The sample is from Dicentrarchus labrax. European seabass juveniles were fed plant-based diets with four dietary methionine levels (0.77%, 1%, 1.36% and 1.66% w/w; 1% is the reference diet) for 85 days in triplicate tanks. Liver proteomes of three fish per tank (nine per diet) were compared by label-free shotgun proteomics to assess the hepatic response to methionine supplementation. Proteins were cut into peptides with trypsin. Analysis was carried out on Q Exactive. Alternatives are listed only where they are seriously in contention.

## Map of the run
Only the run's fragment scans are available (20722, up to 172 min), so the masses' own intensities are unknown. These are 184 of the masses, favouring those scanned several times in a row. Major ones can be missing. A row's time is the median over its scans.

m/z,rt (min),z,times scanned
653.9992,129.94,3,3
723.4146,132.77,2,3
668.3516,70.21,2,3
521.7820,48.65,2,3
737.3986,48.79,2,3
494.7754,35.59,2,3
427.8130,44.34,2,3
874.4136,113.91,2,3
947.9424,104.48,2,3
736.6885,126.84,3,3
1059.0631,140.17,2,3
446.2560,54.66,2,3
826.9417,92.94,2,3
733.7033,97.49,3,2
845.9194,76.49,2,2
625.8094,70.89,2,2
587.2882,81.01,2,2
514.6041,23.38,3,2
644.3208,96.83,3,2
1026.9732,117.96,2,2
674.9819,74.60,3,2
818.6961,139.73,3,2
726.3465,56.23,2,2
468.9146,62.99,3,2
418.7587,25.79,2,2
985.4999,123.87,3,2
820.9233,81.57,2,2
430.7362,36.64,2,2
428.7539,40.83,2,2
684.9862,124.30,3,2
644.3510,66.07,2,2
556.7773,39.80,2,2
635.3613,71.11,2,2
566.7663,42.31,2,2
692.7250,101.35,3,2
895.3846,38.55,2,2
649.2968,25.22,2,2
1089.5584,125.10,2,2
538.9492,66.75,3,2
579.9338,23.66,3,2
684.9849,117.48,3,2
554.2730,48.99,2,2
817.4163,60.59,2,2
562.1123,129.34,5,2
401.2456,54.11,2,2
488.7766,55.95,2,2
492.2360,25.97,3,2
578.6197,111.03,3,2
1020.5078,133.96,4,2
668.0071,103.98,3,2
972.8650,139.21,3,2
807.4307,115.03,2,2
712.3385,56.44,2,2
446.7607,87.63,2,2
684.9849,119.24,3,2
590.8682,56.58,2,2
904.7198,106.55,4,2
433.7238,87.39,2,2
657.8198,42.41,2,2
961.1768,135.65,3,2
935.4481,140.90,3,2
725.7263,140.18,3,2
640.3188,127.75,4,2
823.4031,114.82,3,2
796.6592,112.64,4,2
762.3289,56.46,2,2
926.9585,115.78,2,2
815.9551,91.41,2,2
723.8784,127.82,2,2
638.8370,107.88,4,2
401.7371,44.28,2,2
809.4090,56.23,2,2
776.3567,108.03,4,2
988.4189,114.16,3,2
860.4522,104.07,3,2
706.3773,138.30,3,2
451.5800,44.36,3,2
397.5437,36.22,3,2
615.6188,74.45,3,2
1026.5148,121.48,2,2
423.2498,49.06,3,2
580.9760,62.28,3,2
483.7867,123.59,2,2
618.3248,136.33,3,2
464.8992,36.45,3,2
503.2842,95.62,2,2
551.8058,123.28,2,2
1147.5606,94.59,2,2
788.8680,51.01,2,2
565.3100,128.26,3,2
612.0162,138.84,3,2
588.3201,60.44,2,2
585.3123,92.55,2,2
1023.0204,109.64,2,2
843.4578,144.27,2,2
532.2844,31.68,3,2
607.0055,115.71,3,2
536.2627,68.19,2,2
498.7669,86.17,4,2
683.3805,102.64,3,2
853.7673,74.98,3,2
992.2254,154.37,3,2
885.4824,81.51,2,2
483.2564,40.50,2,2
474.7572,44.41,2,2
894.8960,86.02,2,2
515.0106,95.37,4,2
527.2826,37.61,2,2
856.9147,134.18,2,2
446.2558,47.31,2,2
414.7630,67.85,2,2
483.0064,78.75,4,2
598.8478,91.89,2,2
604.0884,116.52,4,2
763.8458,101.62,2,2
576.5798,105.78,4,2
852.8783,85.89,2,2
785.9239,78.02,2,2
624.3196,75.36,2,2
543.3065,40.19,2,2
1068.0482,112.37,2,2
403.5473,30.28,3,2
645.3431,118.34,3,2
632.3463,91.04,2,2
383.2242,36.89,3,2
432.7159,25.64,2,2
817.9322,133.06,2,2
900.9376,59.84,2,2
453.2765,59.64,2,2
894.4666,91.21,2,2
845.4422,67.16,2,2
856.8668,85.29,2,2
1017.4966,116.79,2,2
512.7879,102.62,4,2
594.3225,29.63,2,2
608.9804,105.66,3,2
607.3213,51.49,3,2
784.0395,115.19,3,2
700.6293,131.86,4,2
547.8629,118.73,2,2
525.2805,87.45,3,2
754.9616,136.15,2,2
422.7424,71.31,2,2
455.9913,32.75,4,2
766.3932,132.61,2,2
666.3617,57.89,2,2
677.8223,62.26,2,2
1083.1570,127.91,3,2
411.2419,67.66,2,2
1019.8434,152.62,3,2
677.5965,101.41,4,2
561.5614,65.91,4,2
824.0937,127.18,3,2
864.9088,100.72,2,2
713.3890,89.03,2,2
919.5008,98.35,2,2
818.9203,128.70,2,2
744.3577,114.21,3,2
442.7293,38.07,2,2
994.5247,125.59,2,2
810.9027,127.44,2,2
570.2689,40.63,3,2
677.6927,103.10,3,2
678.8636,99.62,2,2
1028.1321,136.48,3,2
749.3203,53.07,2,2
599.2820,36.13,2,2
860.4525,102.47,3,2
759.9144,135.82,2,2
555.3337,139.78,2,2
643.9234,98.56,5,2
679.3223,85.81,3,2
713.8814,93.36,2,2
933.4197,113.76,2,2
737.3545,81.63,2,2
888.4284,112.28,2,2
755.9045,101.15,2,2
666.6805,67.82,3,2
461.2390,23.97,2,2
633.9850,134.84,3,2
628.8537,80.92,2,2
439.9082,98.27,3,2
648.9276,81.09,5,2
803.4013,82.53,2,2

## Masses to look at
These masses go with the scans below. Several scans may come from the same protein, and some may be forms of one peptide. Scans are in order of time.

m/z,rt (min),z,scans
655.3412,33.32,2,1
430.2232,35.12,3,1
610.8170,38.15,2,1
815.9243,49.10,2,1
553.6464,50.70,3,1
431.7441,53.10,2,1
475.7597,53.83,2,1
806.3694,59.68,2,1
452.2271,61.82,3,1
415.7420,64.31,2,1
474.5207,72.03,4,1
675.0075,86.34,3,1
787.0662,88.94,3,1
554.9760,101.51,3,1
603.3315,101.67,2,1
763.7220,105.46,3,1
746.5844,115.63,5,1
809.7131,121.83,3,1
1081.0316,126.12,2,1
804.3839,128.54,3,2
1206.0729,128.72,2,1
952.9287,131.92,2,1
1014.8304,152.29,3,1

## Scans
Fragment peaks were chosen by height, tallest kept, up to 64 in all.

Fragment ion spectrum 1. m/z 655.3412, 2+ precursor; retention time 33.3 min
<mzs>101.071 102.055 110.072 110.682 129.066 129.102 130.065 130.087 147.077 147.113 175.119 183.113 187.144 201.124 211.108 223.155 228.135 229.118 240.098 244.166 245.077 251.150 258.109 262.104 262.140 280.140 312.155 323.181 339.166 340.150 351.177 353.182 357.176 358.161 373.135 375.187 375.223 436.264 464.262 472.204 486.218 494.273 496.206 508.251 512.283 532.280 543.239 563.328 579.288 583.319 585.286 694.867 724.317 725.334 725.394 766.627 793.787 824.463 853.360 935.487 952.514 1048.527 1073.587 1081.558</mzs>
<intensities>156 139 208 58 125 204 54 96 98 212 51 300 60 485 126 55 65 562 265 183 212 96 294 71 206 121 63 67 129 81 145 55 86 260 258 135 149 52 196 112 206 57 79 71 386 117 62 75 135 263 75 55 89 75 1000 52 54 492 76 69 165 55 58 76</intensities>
Hits:
- LDEQVAAAHLDK (99%)
Ion assignments: 101.071 imm. Q, 102.055 imm. E, 110.072 imm. H, 129.102 y1-H2O, 130.087 y1-NH3, 147.113 y1, 201.124 a2, 211.108 b2-H2O, 223.155 int HL-CO, 228.135 int QV, 229.118 b2, 240.098 int EQ-H2O, 245.077 int DE, 251.150 int HL, 258.109 int EQ, 262.140 y2, 280.140 int AAH, 339.166 int EQV-H2O, 340.150 b3-H2O, 351.177 int AAAH, 357.176 int EQV, 358.161 b3, 373.135 int DEQ, 375.223 y3, 472.204 int DEQV, 486.218 b4, 494.273 y4-H2O, 512.283 y4, 532.280 y10-H2O²⁺, 583.319 y5, 585.286 b5, 725.394 y7, 824.463 y8, 935.487 y9-NH3, 952.514 y9, 1081.558 y10

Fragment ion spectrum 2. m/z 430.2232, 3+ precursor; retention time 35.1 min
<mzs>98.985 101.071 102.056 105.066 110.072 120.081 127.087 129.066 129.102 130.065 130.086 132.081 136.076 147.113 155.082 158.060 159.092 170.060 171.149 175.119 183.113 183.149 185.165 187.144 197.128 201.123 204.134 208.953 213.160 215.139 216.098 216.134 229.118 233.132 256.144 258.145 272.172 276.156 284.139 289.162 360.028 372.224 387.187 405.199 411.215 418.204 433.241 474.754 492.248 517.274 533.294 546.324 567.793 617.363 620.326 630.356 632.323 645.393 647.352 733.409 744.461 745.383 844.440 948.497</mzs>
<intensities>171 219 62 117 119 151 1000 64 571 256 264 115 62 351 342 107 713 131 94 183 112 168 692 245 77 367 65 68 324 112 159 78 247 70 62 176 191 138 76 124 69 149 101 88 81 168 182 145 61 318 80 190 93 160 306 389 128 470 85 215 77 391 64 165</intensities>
Hits:
- GPWSQLSKEEK (99%)
Ion assignments: 101.071 imm. Q, 102.056 imm. E, 127.087 a2, 129.102 y1-H2O, 130.086 y1-NH3, 147.113 y1, 155.082 b2, 159.092 imm. W, 258.145 y2-H2O, 276.156 y2, 387.187 y3-H2O, 405.199 y3, 411.215 y10³⁺, 474.754 y8²⁺, 533.294 y4, 567.793 y9²⁺, 620.326 y5, 733.409 y6, 844.440 y7-NH3, 948.497 y8
Apparently also in the isolation window: IDIVENR (2+), giving 175.119 y1, 229.118 b2, 289.162 y2, 418.204 y3, 517.274 y4, 630.356 y5, 745.383 y6

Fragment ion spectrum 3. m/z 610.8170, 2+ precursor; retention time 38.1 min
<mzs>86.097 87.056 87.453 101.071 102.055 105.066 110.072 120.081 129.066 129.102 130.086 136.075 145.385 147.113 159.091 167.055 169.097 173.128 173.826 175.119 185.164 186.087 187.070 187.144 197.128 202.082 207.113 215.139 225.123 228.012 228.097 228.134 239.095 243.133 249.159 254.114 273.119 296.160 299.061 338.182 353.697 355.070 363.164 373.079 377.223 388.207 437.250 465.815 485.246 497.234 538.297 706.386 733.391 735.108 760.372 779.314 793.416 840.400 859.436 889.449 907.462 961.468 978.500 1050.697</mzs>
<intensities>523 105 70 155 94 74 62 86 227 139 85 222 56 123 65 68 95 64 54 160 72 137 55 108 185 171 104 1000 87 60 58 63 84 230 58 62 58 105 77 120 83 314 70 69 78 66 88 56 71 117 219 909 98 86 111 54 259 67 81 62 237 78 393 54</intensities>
Hits:
- EIANSPATVYR (99%)
Ion assignments: 86.097 imm. L/I, 87.056 imm. N, 102.055 a1, 136.075 imm. Y, 169.097 int PA, 175.119 y1, 186.087 int AN, 202.082 int NS, 215.139 a2, 225.123 b2-H2O, 243.133 b2, 273.119 int ANS, 296.160 b3-H2O, 338.182 y2, 353.697 y6²⁺, 388.207 y7-H2O²⁺, 437.250 y3, 497.234 b5-H2O, 538.297 y4, 706.386 y6, 793.416 y7, 889.449 y8-H2O, 907.462 y8, 961.468 y9-NH3, 978.500 y9

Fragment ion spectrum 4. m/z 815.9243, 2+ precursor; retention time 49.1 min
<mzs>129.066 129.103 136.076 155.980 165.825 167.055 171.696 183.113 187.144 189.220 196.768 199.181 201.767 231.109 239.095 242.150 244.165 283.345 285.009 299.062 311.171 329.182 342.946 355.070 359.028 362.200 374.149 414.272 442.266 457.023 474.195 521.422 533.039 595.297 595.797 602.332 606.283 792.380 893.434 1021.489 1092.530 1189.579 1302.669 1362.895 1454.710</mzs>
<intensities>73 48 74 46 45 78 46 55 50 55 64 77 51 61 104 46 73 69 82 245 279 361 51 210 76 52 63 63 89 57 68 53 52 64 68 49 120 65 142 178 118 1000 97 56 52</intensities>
Hits:
- LSQLPAGATSVGAESSR (90%)
Ion assignments: 129.066 int AG, 183.113 b2-H2O, 242.150 int QL, 311.171 b3-H2O, 329.182 b3, 414.272 a4, 442.266 b4, 595.297 y13²⁺, 595.797 y13²⁺ isotope, 606.283 y6, 792.380 y8, 893.434 y9, 1021.489 y11, 1092.530 y12, 1189.579 y13, 1302.669 y14

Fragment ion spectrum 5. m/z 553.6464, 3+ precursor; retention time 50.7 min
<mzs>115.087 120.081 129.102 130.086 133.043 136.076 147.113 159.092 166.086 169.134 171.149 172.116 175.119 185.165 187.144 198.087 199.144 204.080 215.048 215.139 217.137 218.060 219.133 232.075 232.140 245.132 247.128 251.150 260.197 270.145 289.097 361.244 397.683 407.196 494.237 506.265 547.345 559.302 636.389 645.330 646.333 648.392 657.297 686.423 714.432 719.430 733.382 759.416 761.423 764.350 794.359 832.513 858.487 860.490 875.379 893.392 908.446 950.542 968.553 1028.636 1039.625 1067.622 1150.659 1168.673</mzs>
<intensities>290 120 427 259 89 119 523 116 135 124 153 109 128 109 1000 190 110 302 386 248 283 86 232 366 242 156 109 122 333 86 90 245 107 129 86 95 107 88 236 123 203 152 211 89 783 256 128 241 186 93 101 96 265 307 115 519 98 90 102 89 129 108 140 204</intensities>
Hits:
- AC(+57.02)GVSRPVIATSVTIK (99%)
Ion assignments: 129.102 y1-H2O, 130.086 y1-NH3, 133.043 imm. C(cam), 147.113 y1, 204.080 a2, 232.075 b2, 260.197 y2, 289.097 b3, 361.244 y3, 547.345 y5, 636.389 y12²⁺, 648.392 y6, 714.432 y14²⁺, 719.430 y7, 832.513 y8, 1028.636 y10

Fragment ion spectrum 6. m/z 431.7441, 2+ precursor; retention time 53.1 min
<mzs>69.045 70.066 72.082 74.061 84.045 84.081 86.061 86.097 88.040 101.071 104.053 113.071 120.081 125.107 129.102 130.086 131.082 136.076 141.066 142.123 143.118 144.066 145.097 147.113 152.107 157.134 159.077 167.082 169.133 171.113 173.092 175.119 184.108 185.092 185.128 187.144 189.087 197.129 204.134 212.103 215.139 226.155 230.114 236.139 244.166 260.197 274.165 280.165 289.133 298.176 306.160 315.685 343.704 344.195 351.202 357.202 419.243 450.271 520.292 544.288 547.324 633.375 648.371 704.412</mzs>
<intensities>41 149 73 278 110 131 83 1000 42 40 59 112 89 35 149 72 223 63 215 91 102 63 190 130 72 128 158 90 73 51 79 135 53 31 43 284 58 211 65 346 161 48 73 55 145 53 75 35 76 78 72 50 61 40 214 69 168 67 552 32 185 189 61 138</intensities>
Hits:
- GTALTLMR (99%)
Ion assignments: 74.061 imm. T, 86.097 imm. L/I, 104.053 imm. M, 131.082 a2, 141.066 b2-H2O, 145.097 int TA-CO, 157.134 int AL-CO, 159.077 b2, 173.092 int TA, 175.119 y1, 185.128 int AL, 187.144 int LT-CO, 197.129 int LT-H2O, 212.103 b3-H2O, 215.139 int LT, 230.114 b3, 289.133 y2-NH3, 306.160 y2, 343.704 y6-H2O²⁺, 344.195 y6-NH3²⁺, 419.243 y3, 520.292 y4, 633.375 y5, 704.412 y6

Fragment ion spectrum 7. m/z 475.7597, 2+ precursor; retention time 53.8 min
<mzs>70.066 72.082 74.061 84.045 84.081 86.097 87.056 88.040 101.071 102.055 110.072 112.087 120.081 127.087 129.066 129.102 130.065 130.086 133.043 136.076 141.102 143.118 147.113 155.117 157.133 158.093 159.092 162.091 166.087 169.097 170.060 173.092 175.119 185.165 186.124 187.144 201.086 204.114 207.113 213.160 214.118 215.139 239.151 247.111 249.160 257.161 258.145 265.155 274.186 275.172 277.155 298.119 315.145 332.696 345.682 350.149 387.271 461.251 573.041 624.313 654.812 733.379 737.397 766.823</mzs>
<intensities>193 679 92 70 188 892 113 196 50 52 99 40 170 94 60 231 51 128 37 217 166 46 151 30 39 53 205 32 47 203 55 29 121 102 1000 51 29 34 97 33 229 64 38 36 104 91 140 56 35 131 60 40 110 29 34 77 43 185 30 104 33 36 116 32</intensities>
Hits: unknown

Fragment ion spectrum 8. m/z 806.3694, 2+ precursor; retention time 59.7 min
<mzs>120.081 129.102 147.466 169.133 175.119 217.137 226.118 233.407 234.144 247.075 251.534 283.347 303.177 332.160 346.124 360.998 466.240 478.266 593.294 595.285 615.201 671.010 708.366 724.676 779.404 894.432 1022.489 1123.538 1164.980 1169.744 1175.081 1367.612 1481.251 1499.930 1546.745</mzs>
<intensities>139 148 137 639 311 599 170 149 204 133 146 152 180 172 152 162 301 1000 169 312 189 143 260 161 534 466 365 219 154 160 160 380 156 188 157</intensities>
Hits:
- IMDETQDAIEYQR (99%)
Ion assignments: 175.119 y1, 217.137 a2, 247.075 int MD, 303.177 y2, 332.160 a3, 346.124 int DET, 466.240 y3, 595.285 y4, 708.366 y5, 779.404 y6, 894.432 y7, 1022.489 y8, 1123.538 y9, 1367.612 y11

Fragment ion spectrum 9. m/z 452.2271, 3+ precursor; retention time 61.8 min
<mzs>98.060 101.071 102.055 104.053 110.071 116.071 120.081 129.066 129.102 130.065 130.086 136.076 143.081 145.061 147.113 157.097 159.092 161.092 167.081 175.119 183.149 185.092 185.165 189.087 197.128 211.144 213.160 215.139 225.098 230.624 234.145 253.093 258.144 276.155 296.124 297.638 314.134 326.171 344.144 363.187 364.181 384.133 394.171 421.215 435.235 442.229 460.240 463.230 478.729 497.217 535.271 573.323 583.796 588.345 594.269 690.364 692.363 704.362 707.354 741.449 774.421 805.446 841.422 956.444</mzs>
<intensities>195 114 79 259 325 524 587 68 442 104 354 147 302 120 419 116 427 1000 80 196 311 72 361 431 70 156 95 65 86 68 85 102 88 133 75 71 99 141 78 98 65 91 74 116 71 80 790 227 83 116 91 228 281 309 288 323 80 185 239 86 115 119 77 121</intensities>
Hits:
- TSPLDHMLPSEK (99%)
Ion assignments: 102.055 imm. E, 104.053 imm. M, 110.071 imm. H, 129.102 y1-H2O, 130.086 y1-NH3, 147.113 y1, 157.097 int SP-CO, 161.092 a2, 167.081 int SP-H2O, 183.149 int PL-CO, 185.092 int SP, 189.087 b2, 211.144 int PL, 225.098 int DH-CO, 230.624 y4²⁺, 253.093 int DH, 258.144 a3, 276.155 y2, 296.124 int PSE-H2O, 314.134 int PSE, 326.171 int PLD, 363.187 y3, 384.133 int DHM, 421.215 y7²⁺, 442.229 y4-H2O, 460.240 y4, 463.230 int PLDH, 478.729 y8²⁺, 497.217 int LDHM, 535.271 y9²⁺, 573.323 y5, 583.796 y10²⁺, 594.269 int PLDHM, 704.362 y6, 707.354 int PLDHML, 841.422 y7, 956.444 y8

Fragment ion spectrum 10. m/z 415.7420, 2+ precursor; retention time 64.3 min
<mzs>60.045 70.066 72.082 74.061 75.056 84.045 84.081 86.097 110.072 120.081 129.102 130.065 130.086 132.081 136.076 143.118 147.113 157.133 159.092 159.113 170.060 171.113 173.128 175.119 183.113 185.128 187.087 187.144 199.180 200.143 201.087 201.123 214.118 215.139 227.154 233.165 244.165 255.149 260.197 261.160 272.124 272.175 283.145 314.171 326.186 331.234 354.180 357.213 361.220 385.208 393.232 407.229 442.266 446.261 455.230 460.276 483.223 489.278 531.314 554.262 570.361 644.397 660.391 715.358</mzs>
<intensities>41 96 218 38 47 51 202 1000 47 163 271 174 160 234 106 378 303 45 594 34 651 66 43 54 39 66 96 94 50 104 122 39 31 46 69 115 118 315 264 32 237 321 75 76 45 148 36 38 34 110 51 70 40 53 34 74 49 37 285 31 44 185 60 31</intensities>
Hits:
- WLAEALK (99%)
Ion assignments: 84.045 imm. E-H2O, 84.081 imm. K-NH3, 86.097 imm. L/I, 129.102 y1-H2O, 130.086 y1-NH3, 147.113 y1, 159.092 imm. W, 260.197 y2, 272.124 int AEA, 272.175 a2, 314.171 int LAE, 331.234 y3, 385.208 int LAEA, 407.229 p-NH3²⁺, 442.266 y4-H2O, 460.276 y4, 531.314 y5, 644.397 y6

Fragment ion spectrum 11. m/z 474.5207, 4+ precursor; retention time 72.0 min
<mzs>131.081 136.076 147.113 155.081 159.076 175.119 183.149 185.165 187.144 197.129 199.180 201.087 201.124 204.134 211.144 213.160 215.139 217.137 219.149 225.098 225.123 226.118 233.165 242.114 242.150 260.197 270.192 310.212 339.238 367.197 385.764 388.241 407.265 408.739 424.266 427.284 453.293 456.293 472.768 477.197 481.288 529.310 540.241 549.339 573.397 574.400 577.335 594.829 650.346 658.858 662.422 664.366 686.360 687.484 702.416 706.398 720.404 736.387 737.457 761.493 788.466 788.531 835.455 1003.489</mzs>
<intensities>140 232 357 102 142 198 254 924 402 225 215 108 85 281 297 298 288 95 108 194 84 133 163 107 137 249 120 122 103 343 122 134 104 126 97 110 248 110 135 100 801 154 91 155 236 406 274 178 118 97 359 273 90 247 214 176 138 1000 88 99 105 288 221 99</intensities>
Hits:
- ELVKPLVLDSHSPIYGK (90%)
Ion assignments: 136.076 imm. Y, 147.113 y1, 204.134 y2, 215.139 a2, 225.123 b2-H2O, 310.212 int PLV, 339.238 int KPL, 367.197 y3, 549.339 b5-H2O, 577.335 y5, 662.422 b6-H2O, 664.366 y6, 761.493 b7-H2O, 1003.489 y9

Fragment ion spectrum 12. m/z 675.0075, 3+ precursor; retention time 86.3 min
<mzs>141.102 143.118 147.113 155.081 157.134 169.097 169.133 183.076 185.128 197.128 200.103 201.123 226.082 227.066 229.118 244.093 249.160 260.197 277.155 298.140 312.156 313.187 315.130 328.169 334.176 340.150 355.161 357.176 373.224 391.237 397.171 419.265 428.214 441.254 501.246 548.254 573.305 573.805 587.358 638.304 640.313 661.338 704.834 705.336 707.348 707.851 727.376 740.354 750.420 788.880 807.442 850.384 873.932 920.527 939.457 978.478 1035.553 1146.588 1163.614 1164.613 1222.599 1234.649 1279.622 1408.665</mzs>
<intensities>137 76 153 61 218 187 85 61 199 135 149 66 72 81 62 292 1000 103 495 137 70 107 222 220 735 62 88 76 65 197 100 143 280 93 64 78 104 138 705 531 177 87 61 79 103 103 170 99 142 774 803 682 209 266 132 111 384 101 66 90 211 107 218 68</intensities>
Hits:
- YLGLPAEGPFKPDHYRY (99%)
Ion assignments: 141.102 int PA-CO, 155.081 int GP, 169.097 int PA, 249.160 a2, 277.155 b2, 298.140 int PAE, 334.176 b3, 355.161 int PAEG, 373.224 int PFK, 501.246 y3, 638.304 y4, 640.313 y10²⁺, 704.834 y11²⁺, 705.336 y11²⁺ isotope, 740.354 y12²⁺, 788.880 y13²⁺, 850.384 y6, 873.932 y15²⁺, 978.478 y7, 1222.599 y9, 1279.622 y10, 1408.665 y11

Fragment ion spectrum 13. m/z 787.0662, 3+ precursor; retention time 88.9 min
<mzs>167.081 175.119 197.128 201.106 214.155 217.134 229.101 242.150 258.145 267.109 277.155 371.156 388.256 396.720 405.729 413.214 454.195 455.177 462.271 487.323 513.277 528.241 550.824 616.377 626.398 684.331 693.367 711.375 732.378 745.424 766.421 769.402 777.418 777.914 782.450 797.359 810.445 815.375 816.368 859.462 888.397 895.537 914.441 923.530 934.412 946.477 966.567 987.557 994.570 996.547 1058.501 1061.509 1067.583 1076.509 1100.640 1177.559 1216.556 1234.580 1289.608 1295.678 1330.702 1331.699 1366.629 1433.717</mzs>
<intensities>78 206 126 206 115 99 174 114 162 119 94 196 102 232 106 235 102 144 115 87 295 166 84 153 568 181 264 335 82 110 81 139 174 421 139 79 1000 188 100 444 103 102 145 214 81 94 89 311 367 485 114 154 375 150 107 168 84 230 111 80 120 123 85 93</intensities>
Hits:
- RAEGVPTVIAMGTDTDEEVLQK (99%)
Ion assignments: 258.145 y2-NH3, 388.256 y3, 396.720 b8-H2O²⁺, 405.729 b8²⁺, 462.271 b9²⁺, 487.323 y4, 513.277 b5, 693.367 b7-H2O, 711.375 b7, 782.450 a8, 810.445 b8, 895.537 a9, 923.530 b9, 966.567 a10, 994.570 b10, 1058.501 y9-H2O, 1076.509 y9, 1177.559 y10, 1216.556 y11-H2O, 1234.580 y11

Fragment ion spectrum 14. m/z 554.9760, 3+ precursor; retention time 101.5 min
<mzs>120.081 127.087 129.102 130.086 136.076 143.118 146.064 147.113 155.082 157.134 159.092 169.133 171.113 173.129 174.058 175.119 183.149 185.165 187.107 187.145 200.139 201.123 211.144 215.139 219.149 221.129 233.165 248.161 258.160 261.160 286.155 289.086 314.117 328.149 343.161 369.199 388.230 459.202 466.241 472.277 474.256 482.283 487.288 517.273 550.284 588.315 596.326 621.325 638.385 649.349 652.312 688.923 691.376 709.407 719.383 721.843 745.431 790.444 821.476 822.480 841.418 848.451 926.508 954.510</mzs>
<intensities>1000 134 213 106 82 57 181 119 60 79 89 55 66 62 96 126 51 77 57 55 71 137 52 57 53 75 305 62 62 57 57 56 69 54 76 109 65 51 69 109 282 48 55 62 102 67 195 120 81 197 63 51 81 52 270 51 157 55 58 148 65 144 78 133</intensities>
Hits:
- (+42.01)-MDVLRPSLINIHGR (99%)
Ion assignments: 146.064 a1, 174.058 b1, 175.119 y1, 289.086 b2, 369.199 y3, 482.283 y4, 596.326 y5, 638.385 y11²⁺, 709.407 y6, 745.431 y13²⁺, 841.418 b7, 926.508 a8, 954.510 b8

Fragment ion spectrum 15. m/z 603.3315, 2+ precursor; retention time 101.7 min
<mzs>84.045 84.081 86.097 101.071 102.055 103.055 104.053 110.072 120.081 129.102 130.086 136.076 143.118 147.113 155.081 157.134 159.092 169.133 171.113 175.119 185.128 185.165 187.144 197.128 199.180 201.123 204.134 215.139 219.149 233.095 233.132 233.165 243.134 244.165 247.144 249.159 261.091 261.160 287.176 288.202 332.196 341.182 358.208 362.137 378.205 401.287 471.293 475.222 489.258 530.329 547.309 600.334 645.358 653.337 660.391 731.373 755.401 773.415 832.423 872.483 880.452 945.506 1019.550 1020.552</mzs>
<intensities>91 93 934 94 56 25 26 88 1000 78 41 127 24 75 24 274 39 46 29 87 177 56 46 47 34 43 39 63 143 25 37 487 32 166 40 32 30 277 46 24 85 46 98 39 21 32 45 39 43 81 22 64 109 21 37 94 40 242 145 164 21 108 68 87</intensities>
Hits: no confident match

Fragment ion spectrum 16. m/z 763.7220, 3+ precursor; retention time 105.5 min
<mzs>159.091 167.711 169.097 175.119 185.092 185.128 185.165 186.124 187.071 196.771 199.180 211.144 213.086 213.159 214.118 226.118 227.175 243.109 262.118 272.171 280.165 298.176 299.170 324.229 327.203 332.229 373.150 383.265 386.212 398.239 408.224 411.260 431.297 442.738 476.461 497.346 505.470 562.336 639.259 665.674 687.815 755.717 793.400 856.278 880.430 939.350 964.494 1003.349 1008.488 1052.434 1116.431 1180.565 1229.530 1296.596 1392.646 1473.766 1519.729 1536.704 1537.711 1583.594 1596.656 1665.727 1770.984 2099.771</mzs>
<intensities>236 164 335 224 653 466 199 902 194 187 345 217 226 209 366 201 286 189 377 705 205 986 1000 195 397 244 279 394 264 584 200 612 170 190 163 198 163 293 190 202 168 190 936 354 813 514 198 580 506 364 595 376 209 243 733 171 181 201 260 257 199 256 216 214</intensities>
Hits:
- AINVLLEGSPDTDSWEMVGKK (99%)
Ion assignments: 159.091 imm. W, 185.128 b2, 299.170 b3, 327.203 int INV, 332.229 y3, 398.239 b4, 431.297 y4, 562.336 y5, 687.815 y12-H2O²⁺, 964.494 y8, 1180.565 y10, 1392.646 y12, 1536.704 y14, 1537.711 y14 isotope, 1665.727 y15
Apparently also in the isolation window: SPLIIFGDC(+57.02)DM(+15.99)DK (2+), giving 185.092 b2, 298.176 b3, 411.260 b4, 856.278 y7, 1003.349 y8, 1116.431 y9

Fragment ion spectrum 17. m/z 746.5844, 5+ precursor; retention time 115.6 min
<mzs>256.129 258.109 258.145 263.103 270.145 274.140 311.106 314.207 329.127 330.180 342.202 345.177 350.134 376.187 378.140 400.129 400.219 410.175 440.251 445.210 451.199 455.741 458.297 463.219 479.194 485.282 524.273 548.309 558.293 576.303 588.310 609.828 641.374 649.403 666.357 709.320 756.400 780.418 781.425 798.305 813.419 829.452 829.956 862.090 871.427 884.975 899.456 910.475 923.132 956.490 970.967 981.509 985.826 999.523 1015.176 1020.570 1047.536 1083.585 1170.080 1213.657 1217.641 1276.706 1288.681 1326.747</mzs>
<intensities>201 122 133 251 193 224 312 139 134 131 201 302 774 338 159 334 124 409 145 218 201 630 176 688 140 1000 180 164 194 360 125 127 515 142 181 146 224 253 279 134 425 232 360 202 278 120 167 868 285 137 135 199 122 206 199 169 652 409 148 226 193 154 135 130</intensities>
Hits:
- ISFDLLSSVALSGTNHEGDQPPHLTLKDDGVPVNR (90%)
Ion assignments: 256.129 int SSV-H2O, 258.145 int SVA, 274.140 int SSV, 314.207 int LLS, 330.180 b3-H2O, 342.202 int DLL, 345.177 int SSVA, 350.134 int SFD, 376.187 int FDL, 445.210 b4-H2O, 463.219 b4, 485.282 y4, 548.309 a5, 558.293 b5-H2O, 576.303 b5, 641.374 y6, 756.400 y7, 813.419 b16-NH3²⁺, 829.452 y15²⁺, 829.956 y15²⁺ isotope, 871.427 y8, 884.975 y16-NH3²⁺, 899.456 y25³⁺, 923.132 y26³⁺, 981.509 y9-H2O, 999.523 y9, 1213.657 y11, 1326.747 y12
Apparently also in the isolation window: EQC(+57.02)C(+57.02)VSLAAGLPHFSSGIFR (3+), giving 258.109 b2, 666.357 y6, 1047.536 y9, 1217.641 y11, 1288.681 y12

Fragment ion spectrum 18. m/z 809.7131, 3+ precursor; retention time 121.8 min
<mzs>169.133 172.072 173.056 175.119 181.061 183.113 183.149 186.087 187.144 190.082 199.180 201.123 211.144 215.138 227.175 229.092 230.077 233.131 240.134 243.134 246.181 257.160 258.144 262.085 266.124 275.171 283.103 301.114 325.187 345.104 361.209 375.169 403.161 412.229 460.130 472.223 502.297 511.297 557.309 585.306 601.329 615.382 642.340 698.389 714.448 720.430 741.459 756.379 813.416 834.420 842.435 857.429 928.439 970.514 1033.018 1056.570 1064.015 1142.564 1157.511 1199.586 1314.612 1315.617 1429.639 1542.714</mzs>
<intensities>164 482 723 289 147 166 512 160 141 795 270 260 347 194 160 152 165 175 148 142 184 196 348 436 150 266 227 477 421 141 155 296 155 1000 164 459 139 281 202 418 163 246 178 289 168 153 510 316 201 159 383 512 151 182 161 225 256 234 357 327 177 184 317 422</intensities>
Hits:
- DGQPLNM(+15.99)ILDDGGDLTNMVHQK (99%)
Ion assignments: 173.056 b2, 230.077 int DGG, 257.160 y2-H2O, 258.144 y2-NH3, 275.171 y2, 283.103 b3-H2O, 301.114 b3, 325.187 int PLN, 345.104 int DDGG, 375.169 int LNM(+15.99), 412.229 y3, 472.223 int PLNM(+15.99), 511.297 y4, 585.306 int PLNM(+15.99)I, 642.340 y5, 698.389 int PLNM(+15.99)IL, 756.379 y6, 857.429 y7, 970.514 y8, 1064.015 y19²⁺, 1142.564 y10, 1199.586 y11, 1314.612 y12, 1315.617 y12 isotope, 1429.639 y13, 1542.714 y14

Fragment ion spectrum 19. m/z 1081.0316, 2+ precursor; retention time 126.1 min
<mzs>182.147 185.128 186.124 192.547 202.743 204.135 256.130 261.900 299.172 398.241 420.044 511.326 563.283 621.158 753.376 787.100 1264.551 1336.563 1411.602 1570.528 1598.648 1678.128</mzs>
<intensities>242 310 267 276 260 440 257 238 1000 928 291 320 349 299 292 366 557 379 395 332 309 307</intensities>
Relative to scan 16, this peptide measures about 128.10 Da lighter. Recurring here: that scan's b2, b3 and b4. Moved by the same mass: scan 16's y3 to 204.135 (y2 here), y12 to 1264.551 (y11 here).
Hits:
- AINVLLEGSPDTDSWEMVGK (90%)
Ion assignments: 185.128 b2, 186.124 y2-H2O, 204.135 y2, 299.172 b3, 398.241 b4, 511.326 b5, 563.283 y5, 1264.551 y11

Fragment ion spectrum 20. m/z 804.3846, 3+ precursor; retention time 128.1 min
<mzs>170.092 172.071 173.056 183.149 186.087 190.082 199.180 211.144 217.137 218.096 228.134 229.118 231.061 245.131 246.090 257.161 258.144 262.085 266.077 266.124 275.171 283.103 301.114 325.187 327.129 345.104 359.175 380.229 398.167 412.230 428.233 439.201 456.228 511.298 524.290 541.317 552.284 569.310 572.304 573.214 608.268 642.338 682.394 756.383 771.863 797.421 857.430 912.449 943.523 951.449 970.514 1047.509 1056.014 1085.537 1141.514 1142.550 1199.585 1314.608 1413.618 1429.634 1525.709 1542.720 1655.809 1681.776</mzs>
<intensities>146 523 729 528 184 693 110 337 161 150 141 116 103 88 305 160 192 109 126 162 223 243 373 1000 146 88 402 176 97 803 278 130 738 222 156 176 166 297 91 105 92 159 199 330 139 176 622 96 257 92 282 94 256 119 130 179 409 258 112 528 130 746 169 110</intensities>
Compared with scan 18, this peptide measures about 15.99 Da lighter. Shared peaks include scan 18's y5, y6, y7, y8, y11, y12, y13 and y14. Moved by the same mass, divided by the ion's charge: scan 18's y19²⁺ to 1056.014.
Hits:
- DGQPLNMILDDGGDLTNMVHQK (99%)
Ion assignments: 173.056 b2, 183.149 int PL-CO, 186.087 int GQ, 211.144 int PL, 217.137 int MI-CO, 218.096 int NM-CO, 228.134 int LN, 229.118 int LD, 231.061 int DD, 245.131 int MI, 246.090 int NM, 257.161 y2-H2O, 258.144 y2-NH3, 266.124 int HQ, 275.171 y2, 283.103 b3-H2O, 301.114 b3, 325.187 int PLN, 345.104 int DDGG, 359.175 int LNM, 398.167 b4, 412.230 y3, 456.228 int PLNM, 511.298 y4, 569.310 int PLNMI, 608.268 b6-NH3, 642.338 y5, 682.394 int PLNMIL, 756.383 y6, 771.863 y14²⁺, 857.430 y7, 970.514 y8, 1047.509 y19-NH3²⁺, 1056.014 y19²⁺, 1085.537 y9, 1199.585 y11, 1314.608 y12, 1429.634 y13, 1542.720 y14, 1655.809 y15

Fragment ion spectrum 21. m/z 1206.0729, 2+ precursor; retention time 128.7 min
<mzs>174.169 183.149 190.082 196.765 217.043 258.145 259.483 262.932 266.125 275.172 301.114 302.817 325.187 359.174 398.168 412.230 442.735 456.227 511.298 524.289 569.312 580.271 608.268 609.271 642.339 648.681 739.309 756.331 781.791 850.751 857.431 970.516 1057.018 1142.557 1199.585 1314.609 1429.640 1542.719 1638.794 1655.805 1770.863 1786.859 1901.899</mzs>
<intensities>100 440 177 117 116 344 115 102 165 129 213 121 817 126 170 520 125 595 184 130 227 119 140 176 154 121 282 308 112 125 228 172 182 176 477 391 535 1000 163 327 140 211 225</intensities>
Same neutral mass as scan 20, in a different charge state. Shared peaks include that scan's y5, y7, y8, y11, y12, y13, y14 and y15.
Hits:
- DGQPLNMILDDGGDLTNMVHQK (99%)
Ion assignments: 258.145 y2-NH3, 266.125 int HQ, 275.172 y2, 301.114 b3, 325.187 int PLN, 359.174 int LNM, 398.168 b4, 412.230 y3, 456.227 int PLNM, 511.298 y4, 569.312 int PLNMI, 608.268 b6-NH3, 642.339 y5, 739.309 b7-NH3, 756.331 b7, 857.431 y7, 970.516 y8, 1142.557 y10, 1199.585 y11, 1314.609 y12, 1429.640 y13, 1542.719 y14, 1638.794 y15-NH3, 1655.805 y15, 1786.859 y16

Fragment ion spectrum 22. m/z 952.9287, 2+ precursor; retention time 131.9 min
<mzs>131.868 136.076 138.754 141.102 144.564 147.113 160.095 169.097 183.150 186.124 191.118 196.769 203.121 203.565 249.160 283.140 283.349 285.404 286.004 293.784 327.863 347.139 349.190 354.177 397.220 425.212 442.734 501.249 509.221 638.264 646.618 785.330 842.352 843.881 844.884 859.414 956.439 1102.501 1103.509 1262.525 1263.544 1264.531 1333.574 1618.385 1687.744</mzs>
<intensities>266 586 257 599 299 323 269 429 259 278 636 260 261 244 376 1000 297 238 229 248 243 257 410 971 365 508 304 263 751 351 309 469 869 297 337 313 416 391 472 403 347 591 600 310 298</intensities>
Hits:
- AFPANAAC(+57.02)FLGFEC(+57.02)AMK (99%)
Ion assignments: 147.113 y1, 191.118 a2, 283.140 int PAN, 349.190 y3, 354.177 int PANA, 425.212 int PANAA, 501.249 b5, 509.221 y4, 638.264 y5, 785.330 y6, 842.352 y7, 843.881 y15²⁺, 1102.501 y9, 1103.509 b11-NH3, 1262.525 y10, 1333.574 y11

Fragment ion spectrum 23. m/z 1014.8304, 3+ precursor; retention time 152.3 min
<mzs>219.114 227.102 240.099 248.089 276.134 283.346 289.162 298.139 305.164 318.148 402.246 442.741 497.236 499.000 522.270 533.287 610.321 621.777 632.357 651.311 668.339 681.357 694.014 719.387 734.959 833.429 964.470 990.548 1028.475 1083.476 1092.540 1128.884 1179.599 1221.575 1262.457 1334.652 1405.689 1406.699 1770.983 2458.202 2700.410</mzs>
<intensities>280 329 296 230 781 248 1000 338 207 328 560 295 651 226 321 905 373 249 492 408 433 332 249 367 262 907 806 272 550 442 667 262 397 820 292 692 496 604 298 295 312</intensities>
Hits:
- GFAFVEYDVPEAAQLALEQMNSVMLGGR (99%)
Ion assignments: 219.114 int FA, 227.102 int PE, 276.134 b3, 289.162 y3, 298.139 int PEA, 318.148 int SVM, 402.246 y4, 497.236 int PEAAQ, 522.270 b5, 533.287 y5, 610.321 int PEAAQL, 632.357 y6, 651.311 b6, 719.387 y7, 833.429 y8, 964.470 y9, 1028.475 b9, 1221.575 y11, 1334.652 y12, 1405.689 y13, 1406.699 y13 isotope

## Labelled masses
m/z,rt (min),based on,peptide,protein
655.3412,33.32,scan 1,LDEQVAAAHLDK,ahcy
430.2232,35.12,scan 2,GPWSQLSKEEK,Cytochrome c oxidase subunit 4 (A0A8C4HR45)
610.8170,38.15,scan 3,EIANSPATVYR,Collagen alpha-2(VI) chain (A0A8C4IHD7)
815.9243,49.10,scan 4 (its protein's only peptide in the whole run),LSQLPAGATSVGAESSR,chmp1a (rests on one peptide)
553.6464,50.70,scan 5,AC(+57.02)GVSRPVIATSVTIK,snu13b
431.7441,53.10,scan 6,GTALTLMR,Mitochondrial carnitine/acylcarnitine carrier protein (A0A8C4ERX5)
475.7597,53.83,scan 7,no label,-
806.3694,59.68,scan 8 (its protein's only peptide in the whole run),IMDETQDAIEYQR,chmp6b (rests on one peptide)
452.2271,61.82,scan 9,TSPLDHMLPSEK,Sulfurtransferase (A0A8P4KQJ4)
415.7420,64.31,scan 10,WLAEALK,Sulfurtransferase (A0A8P4KQJ4)
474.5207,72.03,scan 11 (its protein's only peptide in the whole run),ELVKPLVLDSHSPIYGK,Uncharacterized protein (A0A8P4G7J1) (rests on one peptide)
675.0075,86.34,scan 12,YLGLPAEGPFKPDHYRY,ahcy
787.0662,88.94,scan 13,RAEGVPTVIAMGTDTDEEVLQK,Collagen alpha-2(VI) chain (A0A8C4IHD7)
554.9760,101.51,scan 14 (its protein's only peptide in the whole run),(+42.01)-MDVLRPSLINIHGR,ASCC1 (rests on one peptide)
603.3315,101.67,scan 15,no label,-
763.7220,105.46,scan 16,AINVLLEGSPDTDSWEMVGKK,ubap2l
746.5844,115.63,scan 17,ISFDLLSSVALSGTNHEGDQPPHLTLKDDGVPVNR,etfdh
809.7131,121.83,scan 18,DGQPLNM(+15.99)ILDDGGDLTNMVHQK,ahcy
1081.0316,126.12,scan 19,AINVLLEGSPDTDSWEMVGK,ubap2l
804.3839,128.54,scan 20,DGQPLNMILDDGGDLTNMVHQK,ahcy
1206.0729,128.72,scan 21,DGQPLNMILDDGGDLTNMVHQK,ahcy
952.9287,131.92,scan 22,AFPANAAC(+57.02)FLGFEC(+57.02)AMK,Mitochondrial carnitine/acylcarnitine carrier protein (A0A8C4ERX5)
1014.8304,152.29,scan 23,GFAFVEYDVPEAAQLALEQMNSVMLGGR,Poly(U) binding splicing factor 60 (A0A8C4ETI3)

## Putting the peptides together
- Scans 1, 12, 18, 20 and 21: 3 peptides of adenosylhomocysteinase (ahcy, A0A8C4GPH7). These scans cover residues 122-143, 391-402 and 417-433 of its 433 residues.
- Scans 3 and 13: 2 peptides of Collagen alpha-2(VI) chain (A0A8C4IHD7). These scans cover residues 196-206 and 976-997 of its 1029 residues.
- Scans 6 and 22: 2 peptides of Mitochondrial carnitine/acylcarnitine carrier protein (A0A8C4ERX5). These scans cover residues 240-247 and 345-361 of its 370 residues.
- Scans 9 and 10: 2 peptides of Sulfurtransferase (LOC127354484, A0A8P4KQJ4). These scans cover residues 13-19 and 64-75 of its 292 residues.
- Scans 16 and 19: 2 peptides of Ubiquitin associated protein 2-like (ubap2l, A0A8C4F906). These scans cover residues 84-104 of its 1208 residues.